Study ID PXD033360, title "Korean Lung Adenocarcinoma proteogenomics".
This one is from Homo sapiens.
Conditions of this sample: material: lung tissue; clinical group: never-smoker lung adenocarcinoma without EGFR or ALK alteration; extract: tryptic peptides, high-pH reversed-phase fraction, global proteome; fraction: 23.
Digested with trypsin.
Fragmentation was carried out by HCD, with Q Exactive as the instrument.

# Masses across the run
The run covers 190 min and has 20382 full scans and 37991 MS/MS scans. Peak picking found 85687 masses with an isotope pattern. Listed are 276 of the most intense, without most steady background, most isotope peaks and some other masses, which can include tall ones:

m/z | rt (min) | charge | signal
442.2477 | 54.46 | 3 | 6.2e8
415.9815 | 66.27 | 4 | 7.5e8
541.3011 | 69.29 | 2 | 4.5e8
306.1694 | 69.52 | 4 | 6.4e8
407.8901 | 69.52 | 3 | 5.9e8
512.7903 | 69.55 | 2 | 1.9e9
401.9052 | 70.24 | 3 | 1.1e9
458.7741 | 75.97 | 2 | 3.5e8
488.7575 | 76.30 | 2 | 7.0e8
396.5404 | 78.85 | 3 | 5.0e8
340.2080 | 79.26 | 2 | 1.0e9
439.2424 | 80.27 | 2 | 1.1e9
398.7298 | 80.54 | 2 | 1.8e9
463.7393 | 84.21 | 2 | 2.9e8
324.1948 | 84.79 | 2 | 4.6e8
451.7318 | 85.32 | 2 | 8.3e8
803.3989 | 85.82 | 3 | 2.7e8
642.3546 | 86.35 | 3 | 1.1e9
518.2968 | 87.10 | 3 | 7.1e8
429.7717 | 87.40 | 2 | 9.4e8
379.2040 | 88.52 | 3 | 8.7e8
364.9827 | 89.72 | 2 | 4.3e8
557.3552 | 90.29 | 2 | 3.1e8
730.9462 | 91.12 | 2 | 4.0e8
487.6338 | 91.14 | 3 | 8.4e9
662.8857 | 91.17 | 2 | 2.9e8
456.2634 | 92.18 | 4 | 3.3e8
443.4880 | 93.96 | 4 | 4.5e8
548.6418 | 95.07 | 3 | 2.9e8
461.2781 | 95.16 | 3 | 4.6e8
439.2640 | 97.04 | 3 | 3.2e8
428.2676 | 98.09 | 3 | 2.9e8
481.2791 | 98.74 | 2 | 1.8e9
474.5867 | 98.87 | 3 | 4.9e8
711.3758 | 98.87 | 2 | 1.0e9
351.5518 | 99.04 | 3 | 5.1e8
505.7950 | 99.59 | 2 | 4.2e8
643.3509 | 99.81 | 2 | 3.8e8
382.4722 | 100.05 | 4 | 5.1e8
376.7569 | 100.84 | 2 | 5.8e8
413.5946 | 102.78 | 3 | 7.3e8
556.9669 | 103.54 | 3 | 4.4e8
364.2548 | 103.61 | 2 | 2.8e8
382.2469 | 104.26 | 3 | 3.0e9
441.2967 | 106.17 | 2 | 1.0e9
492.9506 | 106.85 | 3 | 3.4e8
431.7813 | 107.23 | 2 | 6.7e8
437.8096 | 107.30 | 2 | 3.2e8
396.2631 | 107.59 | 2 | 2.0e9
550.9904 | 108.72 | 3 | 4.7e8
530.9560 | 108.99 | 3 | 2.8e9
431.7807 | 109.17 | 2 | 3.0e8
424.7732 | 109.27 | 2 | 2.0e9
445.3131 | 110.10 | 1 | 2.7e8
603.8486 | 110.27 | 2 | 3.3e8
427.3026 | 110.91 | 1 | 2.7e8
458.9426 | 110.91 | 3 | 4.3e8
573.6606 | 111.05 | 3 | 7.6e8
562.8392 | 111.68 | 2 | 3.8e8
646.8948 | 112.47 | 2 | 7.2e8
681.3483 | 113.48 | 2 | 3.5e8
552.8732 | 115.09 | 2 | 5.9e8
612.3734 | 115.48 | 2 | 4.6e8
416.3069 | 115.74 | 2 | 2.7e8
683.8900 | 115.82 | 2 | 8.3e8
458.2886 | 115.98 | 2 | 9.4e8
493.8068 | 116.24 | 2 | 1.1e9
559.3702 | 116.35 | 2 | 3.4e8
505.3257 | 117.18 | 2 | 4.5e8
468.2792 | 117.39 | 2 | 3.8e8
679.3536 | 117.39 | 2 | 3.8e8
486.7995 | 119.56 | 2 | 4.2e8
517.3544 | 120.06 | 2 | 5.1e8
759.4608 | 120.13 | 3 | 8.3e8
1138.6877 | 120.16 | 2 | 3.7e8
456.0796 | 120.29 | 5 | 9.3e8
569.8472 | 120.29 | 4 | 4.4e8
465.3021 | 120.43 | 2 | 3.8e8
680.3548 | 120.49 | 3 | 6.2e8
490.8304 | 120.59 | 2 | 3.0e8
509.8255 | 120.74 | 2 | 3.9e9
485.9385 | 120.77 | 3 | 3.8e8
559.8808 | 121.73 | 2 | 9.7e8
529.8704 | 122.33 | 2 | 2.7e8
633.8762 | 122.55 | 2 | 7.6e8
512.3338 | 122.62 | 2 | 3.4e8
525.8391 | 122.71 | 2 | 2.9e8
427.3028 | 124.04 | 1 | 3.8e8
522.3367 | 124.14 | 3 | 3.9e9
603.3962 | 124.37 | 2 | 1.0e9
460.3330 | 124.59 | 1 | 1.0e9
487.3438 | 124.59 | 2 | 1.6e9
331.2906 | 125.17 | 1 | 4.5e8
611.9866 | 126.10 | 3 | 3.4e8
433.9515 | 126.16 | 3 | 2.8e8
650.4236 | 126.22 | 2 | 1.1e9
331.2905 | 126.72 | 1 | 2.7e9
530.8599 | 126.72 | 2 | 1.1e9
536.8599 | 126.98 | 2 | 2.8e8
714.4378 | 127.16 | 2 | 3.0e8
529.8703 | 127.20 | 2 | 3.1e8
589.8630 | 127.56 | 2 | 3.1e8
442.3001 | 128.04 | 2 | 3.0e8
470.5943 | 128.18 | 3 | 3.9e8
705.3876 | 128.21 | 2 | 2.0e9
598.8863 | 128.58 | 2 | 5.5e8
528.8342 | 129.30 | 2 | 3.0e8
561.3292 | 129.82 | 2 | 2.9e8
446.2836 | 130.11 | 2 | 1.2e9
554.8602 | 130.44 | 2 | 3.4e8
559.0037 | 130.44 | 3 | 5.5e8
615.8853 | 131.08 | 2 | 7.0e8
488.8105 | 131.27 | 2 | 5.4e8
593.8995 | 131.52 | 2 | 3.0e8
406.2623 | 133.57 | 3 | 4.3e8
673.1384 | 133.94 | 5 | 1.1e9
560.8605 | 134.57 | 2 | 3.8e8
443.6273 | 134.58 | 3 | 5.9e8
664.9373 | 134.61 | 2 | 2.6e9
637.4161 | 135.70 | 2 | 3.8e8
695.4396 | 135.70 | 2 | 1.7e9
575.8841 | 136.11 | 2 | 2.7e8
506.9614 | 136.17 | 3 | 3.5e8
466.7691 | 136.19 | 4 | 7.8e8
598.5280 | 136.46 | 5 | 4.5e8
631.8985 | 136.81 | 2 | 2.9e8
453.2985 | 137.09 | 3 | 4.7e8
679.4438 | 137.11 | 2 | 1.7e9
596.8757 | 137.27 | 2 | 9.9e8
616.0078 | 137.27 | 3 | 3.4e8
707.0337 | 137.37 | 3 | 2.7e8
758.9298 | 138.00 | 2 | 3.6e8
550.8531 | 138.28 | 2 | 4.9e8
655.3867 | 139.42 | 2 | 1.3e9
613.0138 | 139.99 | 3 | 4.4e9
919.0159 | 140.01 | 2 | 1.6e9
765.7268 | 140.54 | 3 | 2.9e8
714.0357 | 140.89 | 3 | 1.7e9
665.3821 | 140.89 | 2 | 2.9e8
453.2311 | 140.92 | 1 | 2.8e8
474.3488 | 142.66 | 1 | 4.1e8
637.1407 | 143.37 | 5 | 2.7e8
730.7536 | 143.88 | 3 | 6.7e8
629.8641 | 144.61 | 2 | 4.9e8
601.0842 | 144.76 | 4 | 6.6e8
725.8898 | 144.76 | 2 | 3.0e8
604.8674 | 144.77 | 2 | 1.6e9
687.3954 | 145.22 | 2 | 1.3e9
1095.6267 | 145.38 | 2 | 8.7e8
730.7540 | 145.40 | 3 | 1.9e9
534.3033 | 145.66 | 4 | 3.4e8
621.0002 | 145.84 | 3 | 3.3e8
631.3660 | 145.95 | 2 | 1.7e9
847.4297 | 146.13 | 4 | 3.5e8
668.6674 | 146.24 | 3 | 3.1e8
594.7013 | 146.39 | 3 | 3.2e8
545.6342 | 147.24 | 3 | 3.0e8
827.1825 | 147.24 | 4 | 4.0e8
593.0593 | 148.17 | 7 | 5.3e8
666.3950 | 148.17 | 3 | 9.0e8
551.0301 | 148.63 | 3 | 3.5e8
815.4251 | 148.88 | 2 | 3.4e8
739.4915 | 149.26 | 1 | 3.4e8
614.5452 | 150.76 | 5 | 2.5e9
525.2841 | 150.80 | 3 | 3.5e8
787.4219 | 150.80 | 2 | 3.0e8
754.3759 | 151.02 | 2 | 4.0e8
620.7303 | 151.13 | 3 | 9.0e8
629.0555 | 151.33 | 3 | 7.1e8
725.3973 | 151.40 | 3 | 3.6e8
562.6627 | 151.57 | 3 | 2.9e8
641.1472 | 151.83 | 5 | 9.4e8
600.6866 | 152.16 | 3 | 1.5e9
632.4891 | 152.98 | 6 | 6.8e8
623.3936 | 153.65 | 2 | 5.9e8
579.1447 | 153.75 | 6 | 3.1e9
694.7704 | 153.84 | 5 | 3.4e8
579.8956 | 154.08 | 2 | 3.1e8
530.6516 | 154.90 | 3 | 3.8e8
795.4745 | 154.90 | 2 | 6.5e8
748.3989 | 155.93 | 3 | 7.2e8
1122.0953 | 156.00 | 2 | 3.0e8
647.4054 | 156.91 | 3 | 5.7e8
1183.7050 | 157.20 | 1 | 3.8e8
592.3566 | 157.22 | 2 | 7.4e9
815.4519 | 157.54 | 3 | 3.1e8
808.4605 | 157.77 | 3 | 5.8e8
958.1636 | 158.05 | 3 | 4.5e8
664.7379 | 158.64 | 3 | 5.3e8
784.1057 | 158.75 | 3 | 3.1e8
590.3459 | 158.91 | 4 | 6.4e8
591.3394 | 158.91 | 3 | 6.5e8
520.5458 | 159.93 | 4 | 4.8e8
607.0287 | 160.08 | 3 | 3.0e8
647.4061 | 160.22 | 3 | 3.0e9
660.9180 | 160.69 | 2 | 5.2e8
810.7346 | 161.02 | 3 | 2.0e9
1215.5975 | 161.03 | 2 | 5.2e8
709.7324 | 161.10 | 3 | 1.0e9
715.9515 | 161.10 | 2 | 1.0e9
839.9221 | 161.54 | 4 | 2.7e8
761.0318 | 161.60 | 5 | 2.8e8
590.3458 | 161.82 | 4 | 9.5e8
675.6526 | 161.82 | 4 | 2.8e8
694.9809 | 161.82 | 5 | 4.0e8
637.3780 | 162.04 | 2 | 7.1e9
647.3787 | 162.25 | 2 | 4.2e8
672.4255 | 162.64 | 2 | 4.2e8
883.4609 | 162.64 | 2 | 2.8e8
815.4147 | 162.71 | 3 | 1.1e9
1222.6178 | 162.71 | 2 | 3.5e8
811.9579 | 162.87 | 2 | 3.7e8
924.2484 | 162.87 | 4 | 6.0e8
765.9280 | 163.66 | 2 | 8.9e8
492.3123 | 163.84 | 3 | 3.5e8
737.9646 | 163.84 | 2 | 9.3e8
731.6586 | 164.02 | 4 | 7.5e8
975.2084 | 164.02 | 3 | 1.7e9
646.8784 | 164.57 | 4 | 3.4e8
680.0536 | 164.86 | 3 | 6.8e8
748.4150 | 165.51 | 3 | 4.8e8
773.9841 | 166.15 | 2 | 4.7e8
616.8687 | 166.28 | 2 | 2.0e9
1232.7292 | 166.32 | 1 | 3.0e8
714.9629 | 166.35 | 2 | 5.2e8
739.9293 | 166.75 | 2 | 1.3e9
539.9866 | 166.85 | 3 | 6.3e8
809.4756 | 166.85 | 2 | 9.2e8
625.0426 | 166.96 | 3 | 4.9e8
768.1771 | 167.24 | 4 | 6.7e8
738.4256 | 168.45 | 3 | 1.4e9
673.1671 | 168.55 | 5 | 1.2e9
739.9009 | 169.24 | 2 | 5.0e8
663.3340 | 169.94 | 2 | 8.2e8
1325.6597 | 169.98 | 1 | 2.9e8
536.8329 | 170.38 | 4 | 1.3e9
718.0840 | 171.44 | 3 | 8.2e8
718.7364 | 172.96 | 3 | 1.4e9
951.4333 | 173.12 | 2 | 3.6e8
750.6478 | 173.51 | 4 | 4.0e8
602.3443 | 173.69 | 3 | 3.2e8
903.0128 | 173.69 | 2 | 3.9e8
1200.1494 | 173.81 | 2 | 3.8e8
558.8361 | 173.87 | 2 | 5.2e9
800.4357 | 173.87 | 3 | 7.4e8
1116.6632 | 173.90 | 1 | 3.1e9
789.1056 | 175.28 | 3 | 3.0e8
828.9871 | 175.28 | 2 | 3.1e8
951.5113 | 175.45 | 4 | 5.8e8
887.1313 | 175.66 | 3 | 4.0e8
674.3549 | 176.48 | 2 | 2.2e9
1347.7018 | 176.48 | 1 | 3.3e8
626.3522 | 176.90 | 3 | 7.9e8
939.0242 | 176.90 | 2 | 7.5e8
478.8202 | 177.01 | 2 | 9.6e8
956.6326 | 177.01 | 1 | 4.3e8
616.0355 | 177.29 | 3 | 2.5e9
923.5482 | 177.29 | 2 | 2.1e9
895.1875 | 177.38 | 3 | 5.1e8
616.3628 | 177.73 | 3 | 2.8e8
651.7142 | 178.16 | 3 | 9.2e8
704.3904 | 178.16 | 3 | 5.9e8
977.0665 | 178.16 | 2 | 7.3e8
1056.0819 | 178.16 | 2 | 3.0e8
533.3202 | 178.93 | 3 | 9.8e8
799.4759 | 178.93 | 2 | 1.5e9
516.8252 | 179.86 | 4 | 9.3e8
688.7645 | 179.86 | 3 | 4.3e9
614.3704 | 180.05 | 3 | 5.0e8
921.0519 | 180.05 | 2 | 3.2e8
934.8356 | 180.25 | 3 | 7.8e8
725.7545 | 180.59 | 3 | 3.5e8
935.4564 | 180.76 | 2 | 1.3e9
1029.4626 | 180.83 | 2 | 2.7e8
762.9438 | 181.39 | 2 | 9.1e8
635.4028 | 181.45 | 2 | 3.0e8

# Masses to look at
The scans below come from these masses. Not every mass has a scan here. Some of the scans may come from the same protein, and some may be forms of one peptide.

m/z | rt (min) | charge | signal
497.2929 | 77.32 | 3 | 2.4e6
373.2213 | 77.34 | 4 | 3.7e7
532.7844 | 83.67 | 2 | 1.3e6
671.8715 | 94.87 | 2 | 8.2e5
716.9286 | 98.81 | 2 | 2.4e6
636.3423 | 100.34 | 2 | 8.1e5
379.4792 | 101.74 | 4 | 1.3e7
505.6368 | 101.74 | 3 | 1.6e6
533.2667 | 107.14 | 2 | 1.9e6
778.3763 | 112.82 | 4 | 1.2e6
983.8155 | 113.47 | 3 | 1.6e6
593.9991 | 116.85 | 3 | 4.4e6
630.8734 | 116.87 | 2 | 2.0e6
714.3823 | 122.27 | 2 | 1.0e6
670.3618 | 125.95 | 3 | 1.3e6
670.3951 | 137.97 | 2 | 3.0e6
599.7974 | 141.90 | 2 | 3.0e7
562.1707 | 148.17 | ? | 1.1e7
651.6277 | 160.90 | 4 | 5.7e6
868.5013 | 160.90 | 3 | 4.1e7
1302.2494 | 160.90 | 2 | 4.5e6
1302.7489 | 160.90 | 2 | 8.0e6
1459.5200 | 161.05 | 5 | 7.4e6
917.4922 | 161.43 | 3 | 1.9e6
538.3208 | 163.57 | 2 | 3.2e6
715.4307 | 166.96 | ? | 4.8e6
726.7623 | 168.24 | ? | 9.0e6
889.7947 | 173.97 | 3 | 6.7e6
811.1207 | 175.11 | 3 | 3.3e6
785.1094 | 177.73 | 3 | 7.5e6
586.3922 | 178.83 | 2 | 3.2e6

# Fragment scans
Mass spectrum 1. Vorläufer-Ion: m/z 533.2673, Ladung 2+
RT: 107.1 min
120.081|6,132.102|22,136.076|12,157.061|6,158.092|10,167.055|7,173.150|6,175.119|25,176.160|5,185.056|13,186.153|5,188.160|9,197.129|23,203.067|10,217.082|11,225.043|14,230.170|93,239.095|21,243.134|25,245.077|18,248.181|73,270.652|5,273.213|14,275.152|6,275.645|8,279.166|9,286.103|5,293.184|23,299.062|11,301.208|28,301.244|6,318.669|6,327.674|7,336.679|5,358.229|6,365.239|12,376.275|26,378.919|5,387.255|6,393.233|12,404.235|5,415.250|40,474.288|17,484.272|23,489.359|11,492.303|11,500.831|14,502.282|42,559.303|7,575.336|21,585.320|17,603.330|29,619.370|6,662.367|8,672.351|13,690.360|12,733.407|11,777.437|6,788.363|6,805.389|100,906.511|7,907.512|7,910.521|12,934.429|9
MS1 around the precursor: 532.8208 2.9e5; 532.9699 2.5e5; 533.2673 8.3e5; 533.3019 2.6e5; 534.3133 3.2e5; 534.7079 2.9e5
Ion assignments: y1 +L = 132.102 | b1 +[+229.1629]-A = 301.208 | b2 +N = 415.250 | b3 +S = 502.282 | b4 +T = 603.330 | b5 +S = 690.360 | b6 +D = 805.389 | b7 +E = 934.429 | y2-H2O = 243.134 | b3-H2O = 484.272 | b4-H2O = 585.320 | b5-H2O = 672.351 | b6-NH3 = 788.363 | a1 = 273.213 | a2 = 387.255 | a3 = 474.288 | a4 = 575.336 | a5 = 662.367 | whole tag = 230.170
Best match: [+229.1629]-ANSTSDEL
Confidence: 99%
Protein: Multiple inositol polyphosphate phosphatase 1 (MINPP1, Q9UNW1)

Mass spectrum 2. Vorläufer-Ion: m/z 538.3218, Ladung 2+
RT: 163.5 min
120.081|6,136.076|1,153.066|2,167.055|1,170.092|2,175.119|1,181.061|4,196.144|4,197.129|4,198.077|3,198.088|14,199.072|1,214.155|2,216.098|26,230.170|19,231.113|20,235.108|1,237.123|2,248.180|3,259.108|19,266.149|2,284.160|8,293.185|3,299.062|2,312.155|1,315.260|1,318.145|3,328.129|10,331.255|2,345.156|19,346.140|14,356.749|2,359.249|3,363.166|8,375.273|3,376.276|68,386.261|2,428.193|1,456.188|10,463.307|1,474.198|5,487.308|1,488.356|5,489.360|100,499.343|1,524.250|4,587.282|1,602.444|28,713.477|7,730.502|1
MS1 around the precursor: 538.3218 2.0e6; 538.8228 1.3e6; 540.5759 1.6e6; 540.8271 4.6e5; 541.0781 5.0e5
Ion assignments: y1 +K[+229.1629] = 376.276 | y2 +L = 489.360 | y3 +I = 602.444 | y4 +Q = 730.502 | b3 +[+42.0106]-M[+15.9949]VG = 346.140 | b4 +Q = 474.198 | b5 +I = 587.282 | y1-NH3 = 359.249 | y4-NH3 = 713.477 | b3-H2O = 328.129 | b4-H2O = 456.188 | a3 = 318.145 | whole tag = 230.170
Best match: [+42.0106]-M[+15.9949]VGQILK[+229.1629]
Confidence: 35%
Protein: Isoform 2 of DET1 homolog (DET1, Q7L5Y6-2), if the peptide is right

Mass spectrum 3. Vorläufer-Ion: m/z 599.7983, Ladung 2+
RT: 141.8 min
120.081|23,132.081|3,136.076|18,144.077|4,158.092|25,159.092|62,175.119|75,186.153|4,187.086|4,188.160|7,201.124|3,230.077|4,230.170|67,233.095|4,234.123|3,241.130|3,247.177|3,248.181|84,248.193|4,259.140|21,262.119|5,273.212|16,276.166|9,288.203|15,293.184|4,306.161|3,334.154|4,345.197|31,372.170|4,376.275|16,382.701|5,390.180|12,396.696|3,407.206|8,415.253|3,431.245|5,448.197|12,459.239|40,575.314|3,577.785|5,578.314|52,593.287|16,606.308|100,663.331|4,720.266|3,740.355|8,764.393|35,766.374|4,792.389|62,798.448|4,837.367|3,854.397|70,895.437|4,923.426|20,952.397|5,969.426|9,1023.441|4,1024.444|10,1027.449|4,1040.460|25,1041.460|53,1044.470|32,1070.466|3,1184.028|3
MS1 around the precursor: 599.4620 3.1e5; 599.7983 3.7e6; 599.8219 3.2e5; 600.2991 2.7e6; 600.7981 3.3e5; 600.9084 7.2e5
Ion assignments: y1 +R = 175.119 | y2 +T = 276.166 | y3 +M = 407.206 | y4 +W = 593.287 | y5 +F = 740.355 | y6 +N = 854.397 | b1 +[+229.1629]-D = 345.197 | b2 +N = 459.239 | b3 +F = 606.308 | b4 +W = 792.389 | b5 +M = 923.426 | y1-NH3 = 158.092 | y2-NH3 = 259.140 | y3-NH3 = 390.180 | y6-NH3 = 837.367 | a2 = 431.245 | a3 = 578.314 | a4 = 764.393 | a5 = 895.437 | int MT = 233.095 | int NF-CO = 234.123 | int NF = 262.119 | int FW-CO = 306.161 | int FW = 334.154 | int NFW = 448.197 | immonium F = 120.081 | immonium W = 159.092 | whole tag = 230.170
Best match: [+229.1629]-DNFWMTR
Confidence: 99%
Protein: Actin-related protein 2 (ACTR2, P61160)

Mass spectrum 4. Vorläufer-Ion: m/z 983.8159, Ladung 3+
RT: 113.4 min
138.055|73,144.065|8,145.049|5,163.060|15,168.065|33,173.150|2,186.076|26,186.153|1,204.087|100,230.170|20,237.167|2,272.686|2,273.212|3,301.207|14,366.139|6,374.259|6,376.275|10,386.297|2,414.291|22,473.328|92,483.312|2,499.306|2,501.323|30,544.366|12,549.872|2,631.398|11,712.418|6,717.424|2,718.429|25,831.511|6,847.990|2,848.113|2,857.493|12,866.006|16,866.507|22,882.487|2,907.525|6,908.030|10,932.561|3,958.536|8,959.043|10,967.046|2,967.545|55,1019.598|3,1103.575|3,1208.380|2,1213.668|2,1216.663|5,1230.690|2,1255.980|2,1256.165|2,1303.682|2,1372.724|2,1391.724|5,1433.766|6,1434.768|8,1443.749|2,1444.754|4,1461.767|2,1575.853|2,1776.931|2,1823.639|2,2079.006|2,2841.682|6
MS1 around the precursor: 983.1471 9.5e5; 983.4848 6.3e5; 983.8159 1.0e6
Ion assignments: y1 +K[+229.1629] = 376.275 | y2 +P = 473.328 | y2++ = 237.167 | y3 +A = 544.366 | y3++ = 272.686 | y4 +S = 631.398 | y5 +S = 718.429 | y6 +I = 831.511 | y7 +T = 932.561 | y8 +S = 1019.598 | y10 +PN = 1230.690 | b1 +[+229.1629]-A = 301.207 | b2 +L = 414.291 | b3 +S = 501.323 | b5 +PN = 712.418 | y10-NH3 = 1213.668 | b3-H2O = 483.312 | b7-H2O = 882.487 | a1 = 273.212 | a2 = 386.297 | HexNAc fragment oxonium = 138.055 | HexNAc fragment oxonium = 144.065 | HexNAc-2H2O oxonium = 168.065 | HexNAc-H2O oxonium = 186.076 | HexNAc oxonium = 204.087 | HexHexNAc oxonium = 366.139 | Y0++ = 866.006 | Y1++ = 967.545 | whole tag = 230.170 | Y0++ 13C = 866.507
Best match: [+229.1629]-ALSPN[+1216.4229]STISSAPK[+229.1629] at M+2
Confidence: 90%
Protein: SUN domain-containing protein 2 (SUN2, Q9UH99)

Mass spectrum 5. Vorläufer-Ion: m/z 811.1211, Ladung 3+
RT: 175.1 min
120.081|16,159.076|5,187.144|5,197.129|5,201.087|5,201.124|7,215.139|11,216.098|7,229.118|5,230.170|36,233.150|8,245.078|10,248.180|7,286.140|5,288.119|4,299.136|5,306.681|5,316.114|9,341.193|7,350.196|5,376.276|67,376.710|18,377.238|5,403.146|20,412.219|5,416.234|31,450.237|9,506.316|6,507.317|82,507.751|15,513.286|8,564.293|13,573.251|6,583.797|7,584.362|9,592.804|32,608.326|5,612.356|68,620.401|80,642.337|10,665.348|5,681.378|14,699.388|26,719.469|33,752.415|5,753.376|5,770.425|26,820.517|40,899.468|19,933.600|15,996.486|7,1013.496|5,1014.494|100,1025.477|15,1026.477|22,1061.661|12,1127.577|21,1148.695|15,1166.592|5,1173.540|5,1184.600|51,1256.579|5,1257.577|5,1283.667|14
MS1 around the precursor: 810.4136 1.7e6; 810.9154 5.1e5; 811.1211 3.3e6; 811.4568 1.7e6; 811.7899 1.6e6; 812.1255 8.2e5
Ion assignments: y1 +K[+229.1629] = 376.276 | y2 +M = 507.317 | y3 +L = 620.401 | y4 +V = 719.469 | y5 +T = 820.517 | y6 +L = 933.600 | y8 +GA = 1061.661 | y9 +S = 1148.695 | b2 +[+229.1629]-GE = 416.234 | b3 +P = 513.286 | b4 +V = 612.356 | b5 +S = 699.388 | b6 +A = 770.425 | b7 +E = 899.468 | b8 +D = 1014.494 | b9 +L = 1127.577 | b10 +G = 1184.600 | b11 +V = 1283.667 | b5-H2O = 681.378 | b6-H2O = 752.415 | b8-H2O = 996.486 | b10-H2O = 1166.592 | a4 = 584.362 | int SA = 159.076 | int LT-CO = 187.144 | int PV = 197.129 | int AE = 201.087 | int TV = 201.124 | int LT = 215.139 | int SGA = 216.098 | int DL = 229.118 | int ED = 245.078 | int DLG = 286.140 | int SAE = 288.119 | int AED = 316.114 | int SAED = 403.146 | whole tag = 230.170
Best match: [+229.1629]-GEPVSAEDLGVSGALTVLMK[+229.1629]
Confidence: 99%
Protein: C-1-tetrahydrofolate synthase, cytoplasmic (MTHFD1, P11586)

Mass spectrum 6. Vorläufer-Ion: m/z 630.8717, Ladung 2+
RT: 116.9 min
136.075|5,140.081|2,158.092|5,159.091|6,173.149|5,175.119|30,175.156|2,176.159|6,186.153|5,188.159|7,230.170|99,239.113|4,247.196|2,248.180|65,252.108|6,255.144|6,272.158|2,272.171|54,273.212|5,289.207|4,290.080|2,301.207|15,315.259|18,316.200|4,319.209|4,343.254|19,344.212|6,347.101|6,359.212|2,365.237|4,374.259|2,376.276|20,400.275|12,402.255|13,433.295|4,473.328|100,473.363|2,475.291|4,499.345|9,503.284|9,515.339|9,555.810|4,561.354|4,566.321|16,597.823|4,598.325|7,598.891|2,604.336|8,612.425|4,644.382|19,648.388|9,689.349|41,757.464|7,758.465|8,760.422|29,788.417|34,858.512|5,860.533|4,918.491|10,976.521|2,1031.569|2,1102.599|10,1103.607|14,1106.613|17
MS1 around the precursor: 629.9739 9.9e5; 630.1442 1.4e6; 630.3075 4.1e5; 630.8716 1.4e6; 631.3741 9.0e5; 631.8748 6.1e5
Ion assignments: y1 +K[+229.1629] = 376.276 | y2 +P = 473.328 | y5 +EGV = 758.465 | y6 +C[+57.0215] = 918.491 | b1 +[+229.1629]-L = 343.254 | b2 +C[+57.0215] = 503.284 | b4 +EG = 689.349 | b5 +V = 788.417 | a1 = 315.259 | a2 = 475.291 | a3 = 604.336 | a5 = 760.422 | int C[+57.0215]EG = 347.101 | whole tag = 230.170
Best match: [+229.1629]-LC[+57.0215]EGVPK[+229.1629]
Confidence: 95%
Protein: TBC1 domain family member 2B (TBC1D2B, Q9UPU7)
Another precursor seems to contribute: [+229.1629]-AVVISGAGK[+229.1629]/2 at m/z 630.41, with b2 = 400.275 | y2 = 433.295 | b3 = 499.345 | y4 = 561.354 | b4 = 612.425 | y5 = 648.388

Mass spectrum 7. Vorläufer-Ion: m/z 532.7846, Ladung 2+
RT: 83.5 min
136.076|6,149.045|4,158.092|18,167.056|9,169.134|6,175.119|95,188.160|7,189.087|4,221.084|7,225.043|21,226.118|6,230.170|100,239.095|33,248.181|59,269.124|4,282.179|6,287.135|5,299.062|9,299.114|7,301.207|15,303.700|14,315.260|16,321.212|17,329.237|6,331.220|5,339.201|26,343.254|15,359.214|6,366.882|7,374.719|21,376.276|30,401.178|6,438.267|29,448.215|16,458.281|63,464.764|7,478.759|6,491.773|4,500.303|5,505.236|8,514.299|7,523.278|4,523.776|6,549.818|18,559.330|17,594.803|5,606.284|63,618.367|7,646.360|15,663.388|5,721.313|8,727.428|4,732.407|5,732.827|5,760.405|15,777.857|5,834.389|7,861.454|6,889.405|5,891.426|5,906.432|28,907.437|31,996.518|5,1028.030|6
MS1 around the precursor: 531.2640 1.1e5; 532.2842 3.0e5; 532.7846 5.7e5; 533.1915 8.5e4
Ion assignments: y1 +R = 175.119 | y4 +SNE = 505.236 | y5 +T = 606.284 | y6 +D = 721.313 | b1 +[+229.1629]-L = 343.254 | b2 +D = 458.281 | b3 +T = 559.330 | b4 +S = 646.360 | b5 +N = 760.405 | y1-NH3 = 158.092 | y2-NH3 = 287.135 | y3-NH3 = 401.178 | a1 = 315.260 | a4 = 618.367 | a5 = 732.407 | p-H2O++ = 523.278 | whole tag = 230.170 | p-H2O++ 13C = 523.776
Best match: [+229.1629]-LDTSNER at M+1
Confidence: 99%
Protein: Maestro heat-like repeat-containing protein family member 1 (MROH1, Q8NDA8) (or a close relative)

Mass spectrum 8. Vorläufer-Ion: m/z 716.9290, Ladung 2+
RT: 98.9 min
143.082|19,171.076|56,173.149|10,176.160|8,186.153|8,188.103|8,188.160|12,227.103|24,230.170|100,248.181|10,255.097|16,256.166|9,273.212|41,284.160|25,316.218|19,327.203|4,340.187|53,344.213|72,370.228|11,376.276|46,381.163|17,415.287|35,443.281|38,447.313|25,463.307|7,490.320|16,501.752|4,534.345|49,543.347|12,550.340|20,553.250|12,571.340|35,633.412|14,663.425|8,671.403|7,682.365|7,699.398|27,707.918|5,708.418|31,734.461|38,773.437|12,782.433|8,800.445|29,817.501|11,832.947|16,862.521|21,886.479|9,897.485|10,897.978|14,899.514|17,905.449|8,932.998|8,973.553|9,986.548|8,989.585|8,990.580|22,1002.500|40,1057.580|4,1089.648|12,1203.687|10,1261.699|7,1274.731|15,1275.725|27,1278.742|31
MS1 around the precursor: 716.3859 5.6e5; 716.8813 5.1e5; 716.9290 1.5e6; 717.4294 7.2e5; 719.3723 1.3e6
Ion assignments: y1 +K[+229.1629] = 376.276 | y2 +A = 447.313 | y3 +S = 534.345 | y4 +V = 633.412 | y5 +T = 734.461 | y6 +Q = 862.521 | y7 +Q = 990.580 | y8 +V = 1089.648 | b1 +[+229.1629]-N = 344.213 | b2 +V = 443.281 | b3 +Q = 571.340 | b4 +Q = 699.398 | b5 +T = 800.445 | b6 +V = 899.514 | b7 +S = 986.548 | b8 +A = 1057.580 | y7-NH3 = 973.553 | b5-H2O = 782.433 | a1 = 316.218 | a2 = 415.287 | a3 = 543.347 | a4 = 671.403 | p-H2O++ = 707.918 | p-NH3++ = 708.418 | whole tag = 230.170
Best match: [+229.1629]-NVQQTVSAK[+229.1629]
Confidence: 99%
Protein: Mediator of RNA polymerase II transcription subunit 6 (MED6, O75586)

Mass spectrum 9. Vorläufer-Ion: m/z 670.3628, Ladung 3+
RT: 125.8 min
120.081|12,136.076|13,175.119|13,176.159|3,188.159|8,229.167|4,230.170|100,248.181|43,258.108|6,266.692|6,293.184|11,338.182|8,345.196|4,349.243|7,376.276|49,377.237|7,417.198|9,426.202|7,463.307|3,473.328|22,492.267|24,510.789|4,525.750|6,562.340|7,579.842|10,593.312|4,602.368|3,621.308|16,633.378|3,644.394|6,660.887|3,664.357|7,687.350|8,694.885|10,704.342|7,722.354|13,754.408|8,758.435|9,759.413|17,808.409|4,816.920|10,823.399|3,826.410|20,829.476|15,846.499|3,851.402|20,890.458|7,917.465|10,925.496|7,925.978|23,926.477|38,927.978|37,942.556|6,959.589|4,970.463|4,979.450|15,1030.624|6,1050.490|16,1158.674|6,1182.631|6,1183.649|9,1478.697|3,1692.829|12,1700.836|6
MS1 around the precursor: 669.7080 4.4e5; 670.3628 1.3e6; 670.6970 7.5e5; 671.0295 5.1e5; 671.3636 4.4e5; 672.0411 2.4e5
Ion assignments: y1 +K[+229.1629] = 376.276 | y2++ +R = 266.692 | y5 +ANE = 846.499 | y6 +L = 959.589 | y7 +A = 1030.624 | y8 +Q = 1158.674 | y8++ = 579.842 | y10++ +TE = 694.885 | y11++ +E = 759.413 | y12++ +D = 816.920 | b1 +[+229.1629]-F = 377.237 | b2 +D = 492.267 | b3 +E = 621.308 | b4 +T = 722.354 | b5 +E = 851.402 | b6 +Q = 979.450 | b7 +A = 1050.490 | y3-NH3 = 644.394 | y4-NH3 = 758.435 | y5-NH3 = 829.476 | y6-NH3 = 942.556 | b4-H2O = 704.342 | b12-H2O++ = 808.409 | a1 = 349.243 | a3 = 593.312 | a5 = 823.399 | p-H2O+++ = 664.357 | immonium F = 120.081 | whole tag = 230.170
Best match: [+229.1629]-FDETEQALANERK[+229.1629]
Confidence: 99%
Protein: Probable ATP-dependent RNA helicase DDX46 (DDX46, Q7L014)

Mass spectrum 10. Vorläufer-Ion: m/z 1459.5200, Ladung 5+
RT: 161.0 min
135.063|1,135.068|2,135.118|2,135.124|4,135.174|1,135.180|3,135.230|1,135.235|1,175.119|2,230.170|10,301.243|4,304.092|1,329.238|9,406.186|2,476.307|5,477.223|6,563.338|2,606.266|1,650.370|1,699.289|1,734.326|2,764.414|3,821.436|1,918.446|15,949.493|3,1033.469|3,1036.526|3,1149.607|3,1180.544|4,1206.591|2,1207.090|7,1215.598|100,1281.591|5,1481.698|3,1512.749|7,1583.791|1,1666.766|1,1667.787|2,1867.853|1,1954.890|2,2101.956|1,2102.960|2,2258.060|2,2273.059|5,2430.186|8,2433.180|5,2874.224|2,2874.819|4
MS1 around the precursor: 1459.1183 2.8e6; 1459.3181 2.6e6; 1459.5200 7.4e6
Ion assignments: no ion series assigned
Best match: unknown

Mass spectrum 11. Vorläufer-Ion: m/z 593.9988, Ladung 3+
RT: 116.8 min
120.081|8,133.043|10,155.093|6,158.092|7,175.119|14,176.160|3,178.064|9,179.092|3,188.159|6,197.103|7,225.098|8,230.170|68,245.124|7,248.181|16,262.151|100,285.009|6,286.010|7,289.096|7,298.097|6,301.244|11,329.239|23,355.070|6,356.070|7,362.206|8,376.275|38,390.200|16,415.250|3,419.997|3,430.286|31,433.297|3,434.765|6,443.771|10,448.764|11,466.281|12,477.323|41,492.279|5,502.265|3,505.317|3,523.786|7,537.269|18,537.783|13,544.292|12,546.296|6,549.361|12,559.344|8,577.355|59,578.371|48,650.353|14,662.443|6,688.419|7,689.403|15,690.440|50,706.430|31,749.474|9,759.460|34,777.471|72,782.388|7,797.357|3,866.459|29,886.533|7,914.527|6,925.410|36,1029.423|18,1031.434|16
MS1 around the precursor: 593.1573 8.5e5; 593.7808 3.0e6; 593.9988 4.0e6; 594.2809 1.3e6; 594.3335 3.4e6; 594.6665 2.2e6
Ion assignments: y1 +K[+229.1629] = 376.275 | y2 +T = 477.323 | y3 +T = 578.371 | y4 +Q = 706.430 | y5 +C[+57.0215] = 866.459 | y6++ +H = 502.265 | b1 +[+229.1629]-V = 329.239 | b2 +T = 430.286 | b3 +F = 577.355 | b4 +L = 690.440 | b5 +S = 777.471 | b6 +H = 914.527 | b7++ +C[+57.0215] = 537.783 | y4-H2O = 688.419 | y4-NH3 = 689.403 | y7-NH3++ = 537.269 | b3-H2O = 559.344 | b5-H2O = 759.460 | b6-H2O++ = 448.764 | a1 = 301.244 | a3 = 549.361 | a4 = 662.443 | a5 = 749.474 | a6 = 886.533 | int SH-CO = 197.103 | int SH = 225.098 | int C[+57.0215]Q = 289.096 | int HC[+57.0215] = 298.097 | int TFL = 362.206 | immonium F = 120.081 | immonium C(cam) = 133.043 | whole tag = 230.170
Best match: [+229.1629]-VTFLSHC[+57.0215]QTTK[+229.1629]
Confidence: 99%
Protein: Fer-1-like protein 6 (FER1L6, Q2WGJ9)

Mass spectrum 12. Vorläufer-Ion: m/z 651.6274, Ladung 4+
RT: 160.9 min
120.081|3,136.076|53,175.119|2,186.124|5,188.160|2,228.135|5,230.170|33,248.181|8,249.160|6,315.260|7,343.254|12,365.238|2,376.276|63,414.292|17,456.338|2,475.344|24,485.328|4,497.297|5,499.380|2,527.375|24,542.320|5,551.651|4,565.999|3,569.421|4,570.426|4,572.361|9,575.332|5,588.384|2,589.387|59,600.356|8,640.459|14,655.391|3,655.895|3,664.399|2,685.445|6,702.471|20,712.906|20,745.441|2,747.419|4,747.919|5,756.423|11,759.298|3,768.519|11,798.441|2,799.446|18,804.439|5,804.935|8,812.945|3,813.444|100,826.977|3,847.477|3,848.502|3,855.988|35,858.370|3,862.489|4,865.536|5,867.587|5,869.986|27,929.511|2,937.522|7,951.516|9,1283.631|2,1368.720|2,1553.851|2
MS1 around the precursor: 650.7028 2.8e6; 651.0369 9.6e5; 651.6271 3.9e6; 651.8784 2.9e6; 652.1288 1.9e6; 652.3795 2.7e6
Ion assignments: y1 +K[+229.1629] = 376.276 | y2 +V = 475.344 | y3 +N = 589.387 | y4 +I = 702.471 | y5 +Y = 865.536 | b1 +[+229.1629]-L = 343.254 | b2 +A = 414.292 | b3 +I = 527.375 | b4 +L = 640.459 | b5 +Q = 768.519 | b6 +V = 867.587 | b10++ = 655.391 | b11++ +D = 712.906 | b12++ +S = 756.423 | b13++ +N = 813.444 | b14++ +L = 869.986 | b15++ +Y = 951.516 | y3-NH3 = 572.361 | y4-NH3 = 685.445 | y5-NH3 = 848.502 | b12-H2O++ = 747.419 | b13-H2O++ = 804.439 | b13-NH3++ = 804.935 | a1 = 315.260 | a3 = 499.380 | int QV = 228.135 | immonium Y = 136.076 | whole tag = 230.170 | b10++ 13C = 655.895 | b12-H2O++ 13C = 747.919
Best match: [+229.1629]-LAILQVGNRDDSNLYINVK[+229.1629]
Confidence: 99%
Protein: C-1-tetrahydrofolate synthase, cytoplasmic (MTHFD1, P11586)

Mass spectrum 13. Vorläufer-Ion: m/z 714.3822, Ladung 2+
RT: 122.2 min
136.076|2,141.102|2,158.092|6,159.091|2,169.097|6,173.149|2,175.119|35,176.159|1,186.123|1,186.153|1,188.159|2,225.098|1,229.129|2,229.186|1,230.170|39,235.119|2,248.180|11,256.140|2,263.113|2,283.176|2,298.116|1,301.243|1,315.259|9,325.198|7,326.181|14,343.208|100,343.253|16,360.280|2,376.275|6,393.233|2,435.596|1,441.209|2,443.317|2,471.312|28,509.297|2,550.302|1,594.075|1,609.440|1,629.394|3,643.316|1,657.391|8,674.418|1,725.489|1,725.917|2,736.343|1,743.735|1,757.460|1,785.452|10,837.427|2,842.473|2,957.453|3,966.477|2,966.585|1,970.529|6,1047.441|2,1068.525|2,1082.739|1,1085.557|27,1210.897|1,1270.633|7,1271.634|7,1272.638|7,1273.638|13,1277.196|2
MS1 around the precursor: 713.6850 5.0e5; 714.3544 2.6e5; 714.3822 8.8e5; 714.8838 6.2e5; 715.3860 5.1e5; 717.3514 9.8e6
Ion assignments: y1 +R = 175.119 | y3 +PA = 343.208 | y6 +GQD = 643.316 | y8 +WQ = 957.453 | b1 +[+229.1629]-L = 343.253 | b2 +Q = 471.312 | b3 +W = 657.391 | b4 +Q = 785.452 | b5 +G = 842.473 | b6 +Q = 970.529 | b7 +D = 1085.557 | y1-NH3 = 158.092 | y2-NH3 = 229.129 | y3-H2O = 325.198 | y3-NH3 = 326.181 | y4-NH3 = 441.209 | b7-NH3 = 1068.525 | a1 = 315.259 | a2 = 443.317 | a3 = 629.394 | a4 = 757.460 | int PA-CO = 141.102 | int PA = 169.097 | immonium W = 159.091 | whole tag = 230.170
Best match: [+229.1629]-LQWQGQDPAR
Confidence: 99%
Protein: Sialoadhesin (SIGLEC1, Q9BZZ2)

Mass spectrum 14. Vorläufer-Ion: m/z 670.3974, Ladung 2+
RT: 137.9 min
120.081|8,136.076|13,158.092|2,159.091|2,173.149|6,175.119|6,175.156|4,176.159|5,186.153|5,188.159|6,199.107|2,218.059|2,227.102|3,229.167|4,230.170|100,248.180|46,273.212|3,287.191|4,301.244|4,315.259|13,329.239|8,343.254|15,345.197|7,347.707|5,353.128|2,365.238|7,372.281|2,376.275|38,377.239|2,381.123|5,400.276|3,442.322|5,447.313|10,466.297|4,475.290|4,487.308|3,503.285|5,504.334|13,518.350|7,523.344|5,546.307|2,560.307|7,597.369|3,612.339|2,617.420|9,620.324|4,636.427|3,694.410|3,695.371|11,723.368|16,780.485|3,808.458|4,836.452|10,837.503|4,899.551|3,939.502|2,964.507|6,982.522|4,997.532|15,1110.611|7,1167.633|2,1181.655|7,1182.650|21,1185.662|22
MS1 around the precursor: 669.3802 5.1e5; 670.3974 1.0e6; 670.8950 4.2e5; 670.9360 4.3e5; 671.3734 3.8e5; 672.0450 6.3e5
Ion assignments: y1 +K[+229.1629] = 376.275 | y2 +Q = 504.334 | y3 +L = 617.420 | y4 +Y = 780.485 | y5 +G = 837.503 | y6 +C[+57.0215] = 997.532 | b1 +[+229.1629]-L = 343.254 | b2 +C[+57.0215] = 503.285 | b3 +G = 560.307 | b4 +Y = 723.368 | b5 +L = 836.452 | b6 +Q = 964.507 | y2-NH3 = 487.308 | a1 = 315.259 | a2 = 475.290 | a4 = 695.371 | a5 = 808.458 | int C[+57.0215]GY = 381.123 | immonium Y = 136.076 | whole tag = 230.170
Best match: [+229.1629]-LC[+57.0215]GYLQK[+229.1629]
Confidence: 90%
Protein: TBC1 domain family member 2B (TBC1D2B, Q9UPU7)

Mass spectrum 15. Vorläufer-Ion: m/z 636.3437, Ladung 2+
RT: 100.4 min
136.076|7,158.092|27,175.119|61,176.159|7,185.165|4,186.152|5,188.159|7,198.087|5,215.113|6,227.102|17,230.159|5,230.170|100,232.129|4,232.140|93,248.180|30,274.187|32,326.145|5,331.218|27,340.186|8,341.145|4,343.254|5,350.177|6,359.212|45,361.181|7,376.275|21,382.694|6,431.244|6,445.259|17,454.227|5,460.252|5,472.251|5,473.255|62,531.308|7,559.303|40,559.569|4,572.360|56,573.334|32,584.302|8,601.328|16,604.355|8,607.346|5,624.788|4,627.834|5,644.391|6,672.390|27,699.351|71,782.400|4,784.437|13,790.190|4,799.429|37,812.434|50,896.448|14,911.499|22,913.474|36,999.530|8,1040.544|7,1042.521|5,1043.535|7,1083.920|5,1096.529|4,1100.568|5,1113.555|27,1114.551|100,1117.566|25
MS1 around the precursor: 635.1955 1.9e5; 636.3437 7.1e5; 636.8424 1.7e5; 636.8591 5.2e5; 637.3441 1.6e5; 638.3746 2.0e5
Ion assignments: y1 +R = 175.119 | y2 +G = 232.140 | y3 +E = 361.181 | y4 +V = 460.252 | y5 +L = 573.334 | y7 +PE = 799.429 | y8 +N = 913.474 | b1 +[+229.1629]-E = 359.212 | b2 +N = 473.255 | b4 +PE = 699.351 | b5 +L = 812.434 | b6 +V = 911.499 | b7 +E = 1040.544 | y1-NH3 = 158.092 | y2-NH3 = 215.113 | y7-NH3 = 782.400 | y8-NH3 = 896.448 | a1 = 331.218 | a2 = 445.259 | a5 = 784.437 | p-NH3++ = 627.834 | int PE = 227.102 | int PEL = 340.186 | int NPE = 341.145 | int NPEL = 454.227 | whole tag = 230.170
Best match: [+229.1629]-ENPELVEGR
Confidence: 99%
Protein: Transmembrane protein 54 (TMEM54, Q969K7)

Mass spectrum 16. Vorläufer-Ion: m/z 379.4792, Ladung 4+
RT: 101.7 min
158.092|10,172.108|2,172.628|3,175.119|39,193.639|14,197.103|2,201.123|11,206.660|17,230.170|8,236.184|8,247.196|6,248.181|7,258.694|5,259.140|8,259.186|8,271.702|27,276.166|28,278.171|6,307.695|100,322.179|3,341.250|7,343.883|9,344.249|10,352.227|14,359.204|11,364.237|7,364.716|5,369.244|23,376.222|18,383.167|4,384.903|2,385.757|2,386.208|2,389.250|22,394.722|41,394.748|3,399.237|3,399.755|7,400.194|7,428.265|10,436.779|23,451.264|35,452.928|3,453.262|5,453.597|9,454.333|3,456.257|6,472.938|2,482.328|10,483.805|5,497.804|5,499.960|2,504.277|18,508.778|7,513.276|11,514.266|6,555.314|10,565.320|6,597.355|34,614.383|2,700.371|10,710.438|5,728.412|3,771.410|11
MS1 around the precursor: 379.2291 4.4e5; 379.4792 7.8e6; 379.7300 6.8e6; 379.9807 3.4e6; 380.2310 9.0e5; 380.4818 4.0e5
Ion assignments: y1 +R = 175.119 | y2 +T = 276.166 | y3 +I = 389.250 | y4 +D = 504.277 | y6++ +GR = 359.204 | y7++ +A = 394.722 | y8++ +I = 451.264 | y9++ +D = 508.778 | y10++ +L = 565.320 | b1++ +[+229.1629]-R = 193.639 | b3 +LD = 614.383 | b3++ = 307.695 | b4++ +I = 364.237 | b5++ +A = 399.755 | b6++ +G = 428.265 | b8+++ +RD = 376.222 | y1-NH3 = 158.092 | y2-NH3 = 259.140 | y5-NH3++ = 322.179 | y6-NH3 = 700.371 | y7-NH3 = 771.410 | y7-NH3++ = 386.208 | b2-NH3 = 482.328 | b3-NH3 = 597.355 | b4-NH3 = 710.438 | b7-NH3++ = 497.804 | b8-NH3++ = 555.314 | int AGRD = 400.194 | whole tag = 230.170
Best match: [+229.1629]-RLDIAGRDITR
Confidence: 99%
Protein: Actin-related protein 2 (ACTR2, P61160)

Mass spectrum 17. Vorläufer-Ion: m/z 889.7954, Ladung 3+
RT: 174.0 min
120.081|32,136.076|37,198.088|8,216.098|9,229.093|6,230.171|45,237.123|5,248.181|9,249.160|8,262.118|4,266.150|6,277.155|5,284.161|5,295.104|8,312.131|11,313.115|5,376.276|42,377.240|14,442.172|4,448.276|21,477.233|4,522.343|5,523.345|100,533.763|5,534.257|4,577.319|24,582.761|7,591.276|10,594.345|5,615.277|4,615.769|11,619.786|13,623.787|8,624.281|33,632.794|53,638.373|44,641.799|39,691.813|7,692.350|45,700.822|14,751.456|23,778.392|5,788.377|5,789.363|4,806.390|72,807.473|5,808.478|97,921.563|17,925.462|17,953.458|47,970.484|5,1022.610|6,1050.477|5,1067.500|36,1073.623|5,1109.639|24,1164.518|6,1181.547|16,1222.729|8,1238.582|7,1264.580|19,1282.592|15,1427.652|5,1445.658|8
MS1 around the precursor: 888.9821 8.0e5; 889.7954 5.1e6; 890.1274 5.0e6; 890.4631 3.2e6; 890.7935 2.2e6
Ion assignments: y1 +K[+229.1629] = 376.276 | y2 +F = 523.345 | y3 +D = 638.373 | y4 +I = 751.456 | y5 +G = 808.478 | y6 +I = 921.563 | y7 +T = 1022.610 | y8 +S = 1109.639 | y9 +I = 1222.729 | b1 +[+229.1629]-F = 377.240 | b2 +A = 448.276 | b3 +E = 577.319 | b4 +D = 692.350 | b5 +N = 806.390 | b6 +F = 953.458 | b7 +N = 1067.500 | b8 +N = 1181.547 | b9 +T = 1282.592 | b10 +Y = 1445.658 | b5-H2O = 788.377 | b5-NH3 = 789.363 | b7-NH3 = 1050.477 | b8-NH3 = 1164.518 | b9-H2O = 1264.580 | b10-H2O = 1427.652 | a5 = 778.392 | a6 = 925.462 | int NT-H2O = 198.088 | int NT = 216.098 | int NN = 229.093 | int YI-CO = 249.160 | int NF = 262.118 | int YI = 277.155 | immonium F = 120.081 | immonium Y = 136.076 | whole tag = 230.171
Best match: [+229.1629]-FAEDNFNNTYISTIGIDFK[+229.1629]
Confidence: 99%
Protein: Ras-related protein Rab-13 (RAB13, P51153)

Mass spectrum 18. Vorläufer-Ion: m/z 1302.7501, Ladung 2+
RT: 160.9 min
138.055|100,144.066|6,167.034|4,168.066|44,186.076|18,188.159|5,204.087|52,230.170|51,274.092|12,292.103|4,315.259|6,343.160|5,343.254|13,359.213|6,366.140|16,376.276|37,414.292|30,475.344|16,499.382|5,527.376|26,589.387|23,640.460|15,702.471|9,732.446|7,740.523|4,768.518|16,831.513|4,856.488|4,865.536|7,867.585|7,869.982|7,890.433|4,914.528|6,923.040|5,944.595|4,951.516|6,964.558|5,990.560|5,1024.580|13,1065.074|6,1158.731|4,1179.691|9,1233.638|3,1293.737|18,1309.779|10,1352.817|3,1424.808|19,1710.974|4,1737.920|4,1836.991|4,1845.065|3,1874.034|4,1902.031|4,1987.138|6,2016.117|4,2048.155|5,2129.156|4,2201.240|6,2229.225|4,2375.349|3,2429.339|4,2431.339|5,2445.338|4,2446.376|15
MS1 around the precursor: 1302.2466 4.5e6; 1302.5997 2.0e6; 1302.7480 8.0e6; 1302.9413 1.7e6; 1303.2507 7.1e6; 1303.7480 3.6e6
Ion assignments: y1 +K[+229.1629] = 376.276 | y2 +V = 475.344 | y3 +N = 589.387 | y4 +I = 702.471 | y5 +Y = 865.536 | y8 +SNL = 1179.691 | b1 +[+229.1629]-L = 343.254 | b2 +A = 414.292 | b3 +I = 527.376 | b4 +L = 640.460 | b5 +Q = 768.518 | b6 +V = 867.585 | b10 = 1309.779 | b11 +D = 1424.808 | b14++ +SNL = 869.982 | b15 +Y = 1902.031 | b15++ = 951.516 | b17 +IN = 2129.156 | b17++ = 1065.074 | a1 = 315.259 | a3 = 499.382 | a5 = 740.523 | a15 = 1874.034 | p-NH3++ = 1293.737 | whole tag = 230.170
Best match: [+229.1629]-LAILQVGNRDDSNLYINVK[+229.1629] at M+1
Confidence: 99%
Protein: C-1-tetrahydrofolate synthase, cytoplasmic (MTHFD1, P11586)

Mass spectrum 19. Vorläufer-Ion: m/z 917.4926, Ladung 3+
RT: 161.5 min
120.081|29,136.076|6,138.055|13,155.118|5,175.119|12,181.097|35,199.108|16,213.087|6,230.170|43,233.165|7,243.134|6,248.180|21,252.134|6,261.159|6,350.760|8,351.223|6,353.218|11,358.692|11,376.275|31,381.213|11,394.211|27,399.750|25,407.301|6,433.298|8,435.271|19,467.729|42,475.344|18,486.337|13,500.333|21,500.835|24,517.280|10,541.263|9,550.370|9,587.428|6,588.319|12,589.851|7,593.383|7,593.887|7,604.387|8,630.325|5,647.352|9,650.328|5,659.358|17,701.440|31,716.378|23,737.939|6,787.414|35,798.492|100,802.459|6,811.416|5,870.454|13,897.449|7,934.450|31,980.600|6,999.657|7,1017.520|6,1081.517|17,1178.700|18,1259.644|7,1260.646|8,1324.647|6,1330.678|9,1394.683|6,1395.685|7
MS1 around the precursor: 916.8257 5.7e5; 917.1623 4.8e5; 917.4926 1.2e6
Ion assignments: y1 +R = 175.119 | y3 +FL = 435.271 | y5 +PD = 647.352 | y7 +SY = 897.449 | b1 +[+229.1629]-K[+229.1629] = 587.428 | b2++ +L = 350.760 | b3++ +I = 407.301 | b5 +GE = 999.657 | b5++ = 500.333 | b7++ +VS = 593.383 | y5-NH3 = 630.325 | immonium F = 120.081 | immonium Y = 136.076 | whole tag = 230.170 | b5++ 13C = 500.835 | b7++ 13C = 593.887
Best match: [+229.1629]-K[+229.1629]LIGEVSSGSGETFSYPDFLR at M+3
Confidence: 90%
Protein: Allograft inflammatory factor 1 (AIF1, P55008)

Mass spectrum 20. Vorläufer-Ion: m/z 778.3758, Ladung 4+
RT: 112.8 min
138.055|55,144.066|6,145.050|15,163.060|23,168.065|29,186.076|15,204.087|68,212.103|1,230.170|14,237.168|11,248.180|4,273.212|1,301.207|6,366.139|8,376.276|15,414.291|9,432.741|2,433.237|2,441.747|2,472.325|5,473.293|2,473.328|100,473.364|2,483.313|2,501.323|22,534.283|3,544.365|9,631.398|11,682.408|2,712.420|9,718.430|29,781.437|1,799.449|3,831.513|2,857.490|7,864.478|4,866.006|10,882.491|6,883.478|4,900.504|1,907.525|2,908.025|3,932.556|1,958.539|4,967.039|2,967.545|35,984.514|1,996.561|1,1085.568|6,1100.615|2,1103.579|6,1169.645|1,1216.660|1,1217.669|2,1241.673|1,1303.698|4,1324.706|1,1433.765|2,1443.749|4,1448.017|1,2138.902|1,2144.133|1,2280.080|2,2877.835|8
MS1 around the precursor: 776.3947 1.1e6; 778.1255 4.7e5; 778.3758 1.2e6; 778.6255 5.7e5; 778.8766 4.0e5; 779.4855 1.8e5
Ion assignments: y1 +K[+229.1629] = 376.276 | y2 +P = 473.328 | y2++ = 237.168 | y3 +A = 544.365 | y4 +S = 631.398 | y5 +S = 718.430 | y6 +I = 831.513 | y7 +T = 932.556 | b1 +[+229.1629]-A = 301.207 | b2 +L = 414.291 | b3 +S = 501.323 | b5 +PN = 712.420 | b6 +S = 799.449 | b7 +T = 900.504 | b9 +IS = 1100.615 | b3-H2O = 483.313 | b6-H2O = 781.437 | b7-H2O = 882.491 | b7-NH3 = 883.478 | b8-NH3 = 996.561 | b10-H2O = 1169.645 | a1 = 273.212 | HexNAc fragment oxonium = 138.055 | HexNAc fragment oxonium = 144.066 | HexNAc-2H2O oxonium = 168.065 | HexNAc-H2O oxonium = 186.076 | HexNAc oxonium = 204.087 | HexHexNAc oxonium = 366.139 | Y0++ = 866.006 | Y1++ = 967.545 | int PN = 212.103 | whole tag = 230.170
Best match: [+229.1629]-ALSPN[+1378.4757]STISSAPK[+229.1629] at M+1
Confidence: 90%
Protein: SUN domain-containing protein 2 (SUN2, Q9UH99)

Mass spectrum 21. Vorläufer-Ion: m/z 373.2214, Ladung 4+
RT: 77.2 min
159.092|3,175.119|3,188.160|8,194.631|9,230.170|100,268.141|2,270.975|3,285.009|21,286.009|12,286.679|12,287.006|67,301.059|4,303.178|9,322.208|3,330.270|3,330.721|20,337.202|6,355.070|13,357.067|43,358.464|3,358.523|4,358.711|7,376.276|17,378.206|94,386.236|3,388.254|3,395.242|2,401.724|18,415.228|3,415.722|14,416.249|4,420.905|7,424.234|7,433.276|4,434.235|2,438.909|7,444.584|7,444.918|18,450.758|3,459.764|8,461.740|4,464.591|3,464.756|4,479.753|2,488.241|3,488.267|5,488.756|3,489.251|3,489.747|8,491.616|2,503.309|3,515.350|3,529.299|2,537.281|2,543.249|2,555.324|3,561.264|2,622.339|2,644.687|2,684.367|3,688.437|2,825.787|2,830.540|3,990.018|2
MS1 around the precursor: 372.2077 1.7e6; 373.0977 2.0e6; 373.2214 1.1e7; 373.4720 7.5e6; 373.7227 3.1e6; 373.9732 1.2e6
Ion assignments: y1 +K[+229.1629] = 376.276 | y3++ +QR = 330.721 | y4++ +E = 395.242 | y5++ +E = 459.764 | b1 +[+229.1629]-W = 416.249 | b2++ +R = 286.679 | b4++ +EE = 415.722 | b5++ +Q = 479.753 | y2-NH3 = 515.350 | y3-NH3++ = 322.208 | y4-H2O++ = 386.236 | y5-H2O++ = 450.758 | y6-NH3++ = 529.299 | b2-NH3 = 555.324 | b3-NH3 = 684.367 | a1 = 388.254 | immonium W = 159.092 | whole tag = 230.170
Best match: [+229.1629]-WREEQRK[+229.1629]
Confidence: 99%
Protein: Probable ATP-dependent RNA helicase DDX46 (DDX46, Q7L014) (or a close relative)

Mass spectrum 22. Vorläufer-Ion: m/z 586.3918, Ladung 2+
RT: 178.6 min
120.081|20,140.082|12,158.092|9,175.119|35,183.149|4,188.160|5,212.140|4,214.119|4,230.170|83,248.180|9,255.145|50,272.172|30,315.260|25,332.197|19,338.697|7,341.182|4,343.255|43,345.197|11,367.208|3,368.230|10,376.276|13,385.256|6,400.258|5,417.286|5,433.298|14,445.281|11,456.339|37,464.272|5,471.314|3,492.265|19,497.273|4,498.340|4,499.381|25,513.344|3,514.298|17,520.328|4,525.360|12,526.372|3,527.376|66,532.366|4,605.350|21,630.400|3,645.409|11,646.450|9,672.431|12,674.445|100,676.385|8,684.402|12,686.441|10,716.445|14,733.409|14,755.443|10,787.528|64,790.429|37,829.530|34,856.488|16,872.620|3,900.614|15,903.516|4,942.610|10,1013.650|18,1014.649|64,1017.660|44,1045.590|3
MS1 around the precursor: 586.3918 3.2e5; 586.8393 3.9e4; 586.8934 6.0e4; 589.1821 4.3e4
Ion assignments: y1 +R = 175.119 | y2 +P = 272.172 | y3 +L = 385.256 | y4 +L = 498.340 | y5 +F = 645.409 | y6 +A = 716.445 | y7 +L = 829.530 | b1 +[+229.1629]-L = 343.255 | b2 +L = 456.339 | b3 +A = 527.376 | b4 +F = 674.445 | b5 +L = 787.528 | b6 +L = 900.614 | y1-NH3 = 158.092 | y2-NH3 = 255.145 | y3-NH3 = 368.230 | a1 = 315.260 | a3 = 499.381 | a4 = 646.450 | a6 = 872.620 | int LAF = 332.197 | int LAFL = 445.281 | immonium F = 120.081 | whole tag = 230.170
Best match: [+229.1629]-LLAFLLPR
Confidence: 99%
Protein: Maestro heat-like repeat-containing protein family member 1 (MROH1, Q8NDA8)

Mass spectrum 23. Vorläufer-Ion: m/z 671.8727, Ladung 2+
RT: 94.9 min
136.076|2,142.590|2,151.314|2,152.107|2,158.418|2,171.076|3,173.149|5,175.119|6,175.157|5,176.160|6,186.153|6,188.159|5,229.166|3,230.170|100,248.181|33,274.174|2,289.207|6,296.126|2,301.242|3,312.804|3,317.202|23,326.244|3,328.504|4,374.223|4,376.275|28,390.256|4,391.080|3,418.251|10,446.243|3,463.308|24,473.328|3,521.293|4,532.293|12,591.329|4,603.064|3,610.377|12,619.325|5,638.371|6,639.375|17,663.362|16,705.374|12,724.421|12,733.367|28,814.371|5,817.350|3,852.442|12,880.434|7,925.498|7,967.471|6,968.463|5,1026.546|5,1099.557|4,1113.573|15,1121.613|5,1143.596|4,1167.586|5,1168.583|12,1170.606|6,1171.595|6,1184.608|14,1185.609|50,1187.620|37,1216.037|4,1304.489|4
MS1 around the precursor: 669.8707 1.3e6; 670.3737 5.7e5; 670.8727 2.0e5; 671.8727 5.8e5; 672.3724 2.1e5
Ion assignments: y1 +K[+229.1629] = 376.275 | y2 +S = 463.308 | y3 +F = 610.377 | y4 +N = 724.421 | y6 +NS = 925.498 | y7 +T = 1026.546 | b1 +[+229.1629]-S = 317.202 | b2 +T = 418.251 | b3 +N = 532.293 | b4 +S = 619.325 | b5 +N = 733.367 | b6 +F = 880.434 | b7 +S = 967.471 | a1 = 289.207 | a2 = 390.256 | a4 = 591.329 | a5 = 705.374 | a6 = 852.442 | p-NH3++ = 663.362 | whole tag = 230.170
Best match: [+229.1629]-STNSNFSK[+229.1629]
Confidence: 99%
Protein: Chromodomain Y-like protein (CDYL, Q9Y232)

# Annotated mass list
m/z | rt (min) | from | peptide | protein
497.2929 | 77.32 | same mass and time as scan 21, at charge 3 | [+229.1629]-WREEQRK[+229.1629] | DDX46 (or a close relative)
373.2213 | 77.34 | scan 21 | [+229.1629]-WREEQRK[+229.1629] | DDX46 (or a close relative)
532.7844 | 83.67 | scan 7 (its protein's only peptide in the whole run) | [+229.1629]-LDTSNER at M+1 | MROH1 (or a close relative) (rests on one peptide)
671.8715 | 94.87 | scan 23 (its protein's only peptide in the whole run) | [+229.1629]-STNSNFSK[+229.1629] | CDYL (rests on one peptide)
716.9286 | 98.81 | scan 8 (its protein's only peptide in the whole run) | [+229.1629]-NVQQTVSAK[+229.1629] | MED6 (rests on one peptide)
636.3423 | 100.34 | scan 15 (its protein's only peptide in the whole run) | [+229.1629]-ENPELVEGR | TMEM54 (rests on one peptide)
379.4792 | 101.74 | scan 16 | [+229.1629]-RLDIAGRDITR | ACTR2
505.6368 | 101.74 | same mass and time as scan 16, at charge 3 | [+229.1629]-RLDIAGRDITR | ACTR2
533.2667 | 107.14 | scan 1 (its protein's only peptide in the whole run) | [+229.1629]-ANSTSDEL | MINPP1 (rests on one peptide)
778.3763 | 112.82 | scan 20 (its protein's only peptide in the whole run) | [+229.1629]-ALSPN[+1378.4757]STISSAPK[+229.1629] at M+1 | SUN2 (rests on one peptide)
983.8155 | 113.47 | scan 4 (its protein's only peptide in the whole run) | [+229.1629]-ALSPN[+1216.4229]STISSAPK[+229.1629] at M+2 | SUN2 (rests on one peptide)
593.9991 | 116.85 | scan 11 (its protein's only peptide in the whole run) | [+229.1629]-VTFLSHC[+57.0215]QTTK[+229.1629] | FER1L6 (rests on one peptide)
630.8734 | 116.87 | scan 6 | [+229.1629]-LC[+57.0215]EGVPK[+229.1629] | TBC1D2B
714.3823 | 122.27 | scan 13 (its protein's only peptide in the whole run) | [+229.1629]-LQWQGQDPAR | SIGLEC1 (rests on one peptide)
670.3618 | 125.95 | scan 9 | [+229.1629]-FDETEQALANERK[+229.1629] | DDX46
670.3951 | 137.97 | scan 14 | [+229.1629]-LC[+57.0215]GYLQK[+229.1629] | TBC1D2B
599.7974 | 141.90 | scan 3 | [+229.1629]-DNFWMTR | ACTR2
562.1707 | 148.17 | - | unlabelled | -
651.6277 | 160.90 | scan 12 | [+229.1629]-LAILQVGNRDDSNLYINVK[+229.1629] | MTHFD1
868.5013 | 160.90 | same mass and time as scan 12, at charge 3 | [+229.1629]-LAILQVGNRDDSNLYINVK[+229.1629] | MTHFD1
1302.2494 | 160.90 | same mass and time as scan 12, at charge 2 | [+229.1629]-LAILQVGNRDDSNLYINVK[+229.1629] | MTHFD1
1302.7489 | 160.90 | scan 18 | [+229.1629]-LAILQVGNRDDSNLYINVK[+229.1629] at M+1 | MTHFD1
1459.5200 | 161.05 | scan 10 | unlabelled | -
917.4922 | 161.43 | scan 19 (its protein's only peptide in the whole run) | [+229.1629]-K[+229.1629]LIGEVSSGSGETFSYPDFLR at M+3 | AIF1 (rests on one peptide)
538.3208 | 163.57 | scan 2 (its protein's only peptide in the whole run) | [+42.0106]-M[+15.9949]VGQILK[+229.1629] (only a guess) | DET1, if the peptide is right (rests on one peptide)
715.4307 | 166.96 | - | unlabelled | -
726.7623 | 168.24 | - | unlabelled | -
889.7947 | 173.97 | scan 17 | [+229.1629]-FAEDNFNNTYISTIGIDFK[+229.1629] | RAB13
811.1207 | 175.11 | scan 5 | [+229.1629]-GEPVSAEDLGVSGALTVLMK[+229.1629] | MTHFD1
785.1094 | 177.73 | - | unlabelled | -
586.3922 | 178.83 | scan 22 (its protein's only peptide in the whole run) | [+229.1629]-LLAFLLPR | MROH1 (rests on one peptide)

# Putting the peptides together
- Scans 3 and 16: 2 peptides of Actin-related protein 2 (ACTR2, P61160). These scans cover residues 181-191 and 369-375 of its 394 residues.
- Scans 5, 12 and 18: 2 peptides of C-1-tetrahydrofolate synthase, cytoplasmic (MTHFD1, P11586). These scans cover residues 38-56 and 597-616 of its 935 residues.
- Scans 6 and 14: 2 peptides of TBC1 domain family member 2B (TBC1D2B, Q9UPU7). These scans cover residues 37-43 and 386-392 of its 963 residues.
- Scans 7 and 22: 2 peptides of Maestro heat-like repeat-containing protein family member 1 (MROH1, Q8NDA8). These scans cover residues 350-364 of its 1641 residues. 1 of the peptides could also come from a close relative.
- Scans 9 and 21: 2 peptides of Probable ATP-dependent RNA helicase DDX46 (DDX46, Q7L014). These scans cover residues 170-176 and 780-792 of its 1031 residues. 1 of the peptides could also come from a close relative.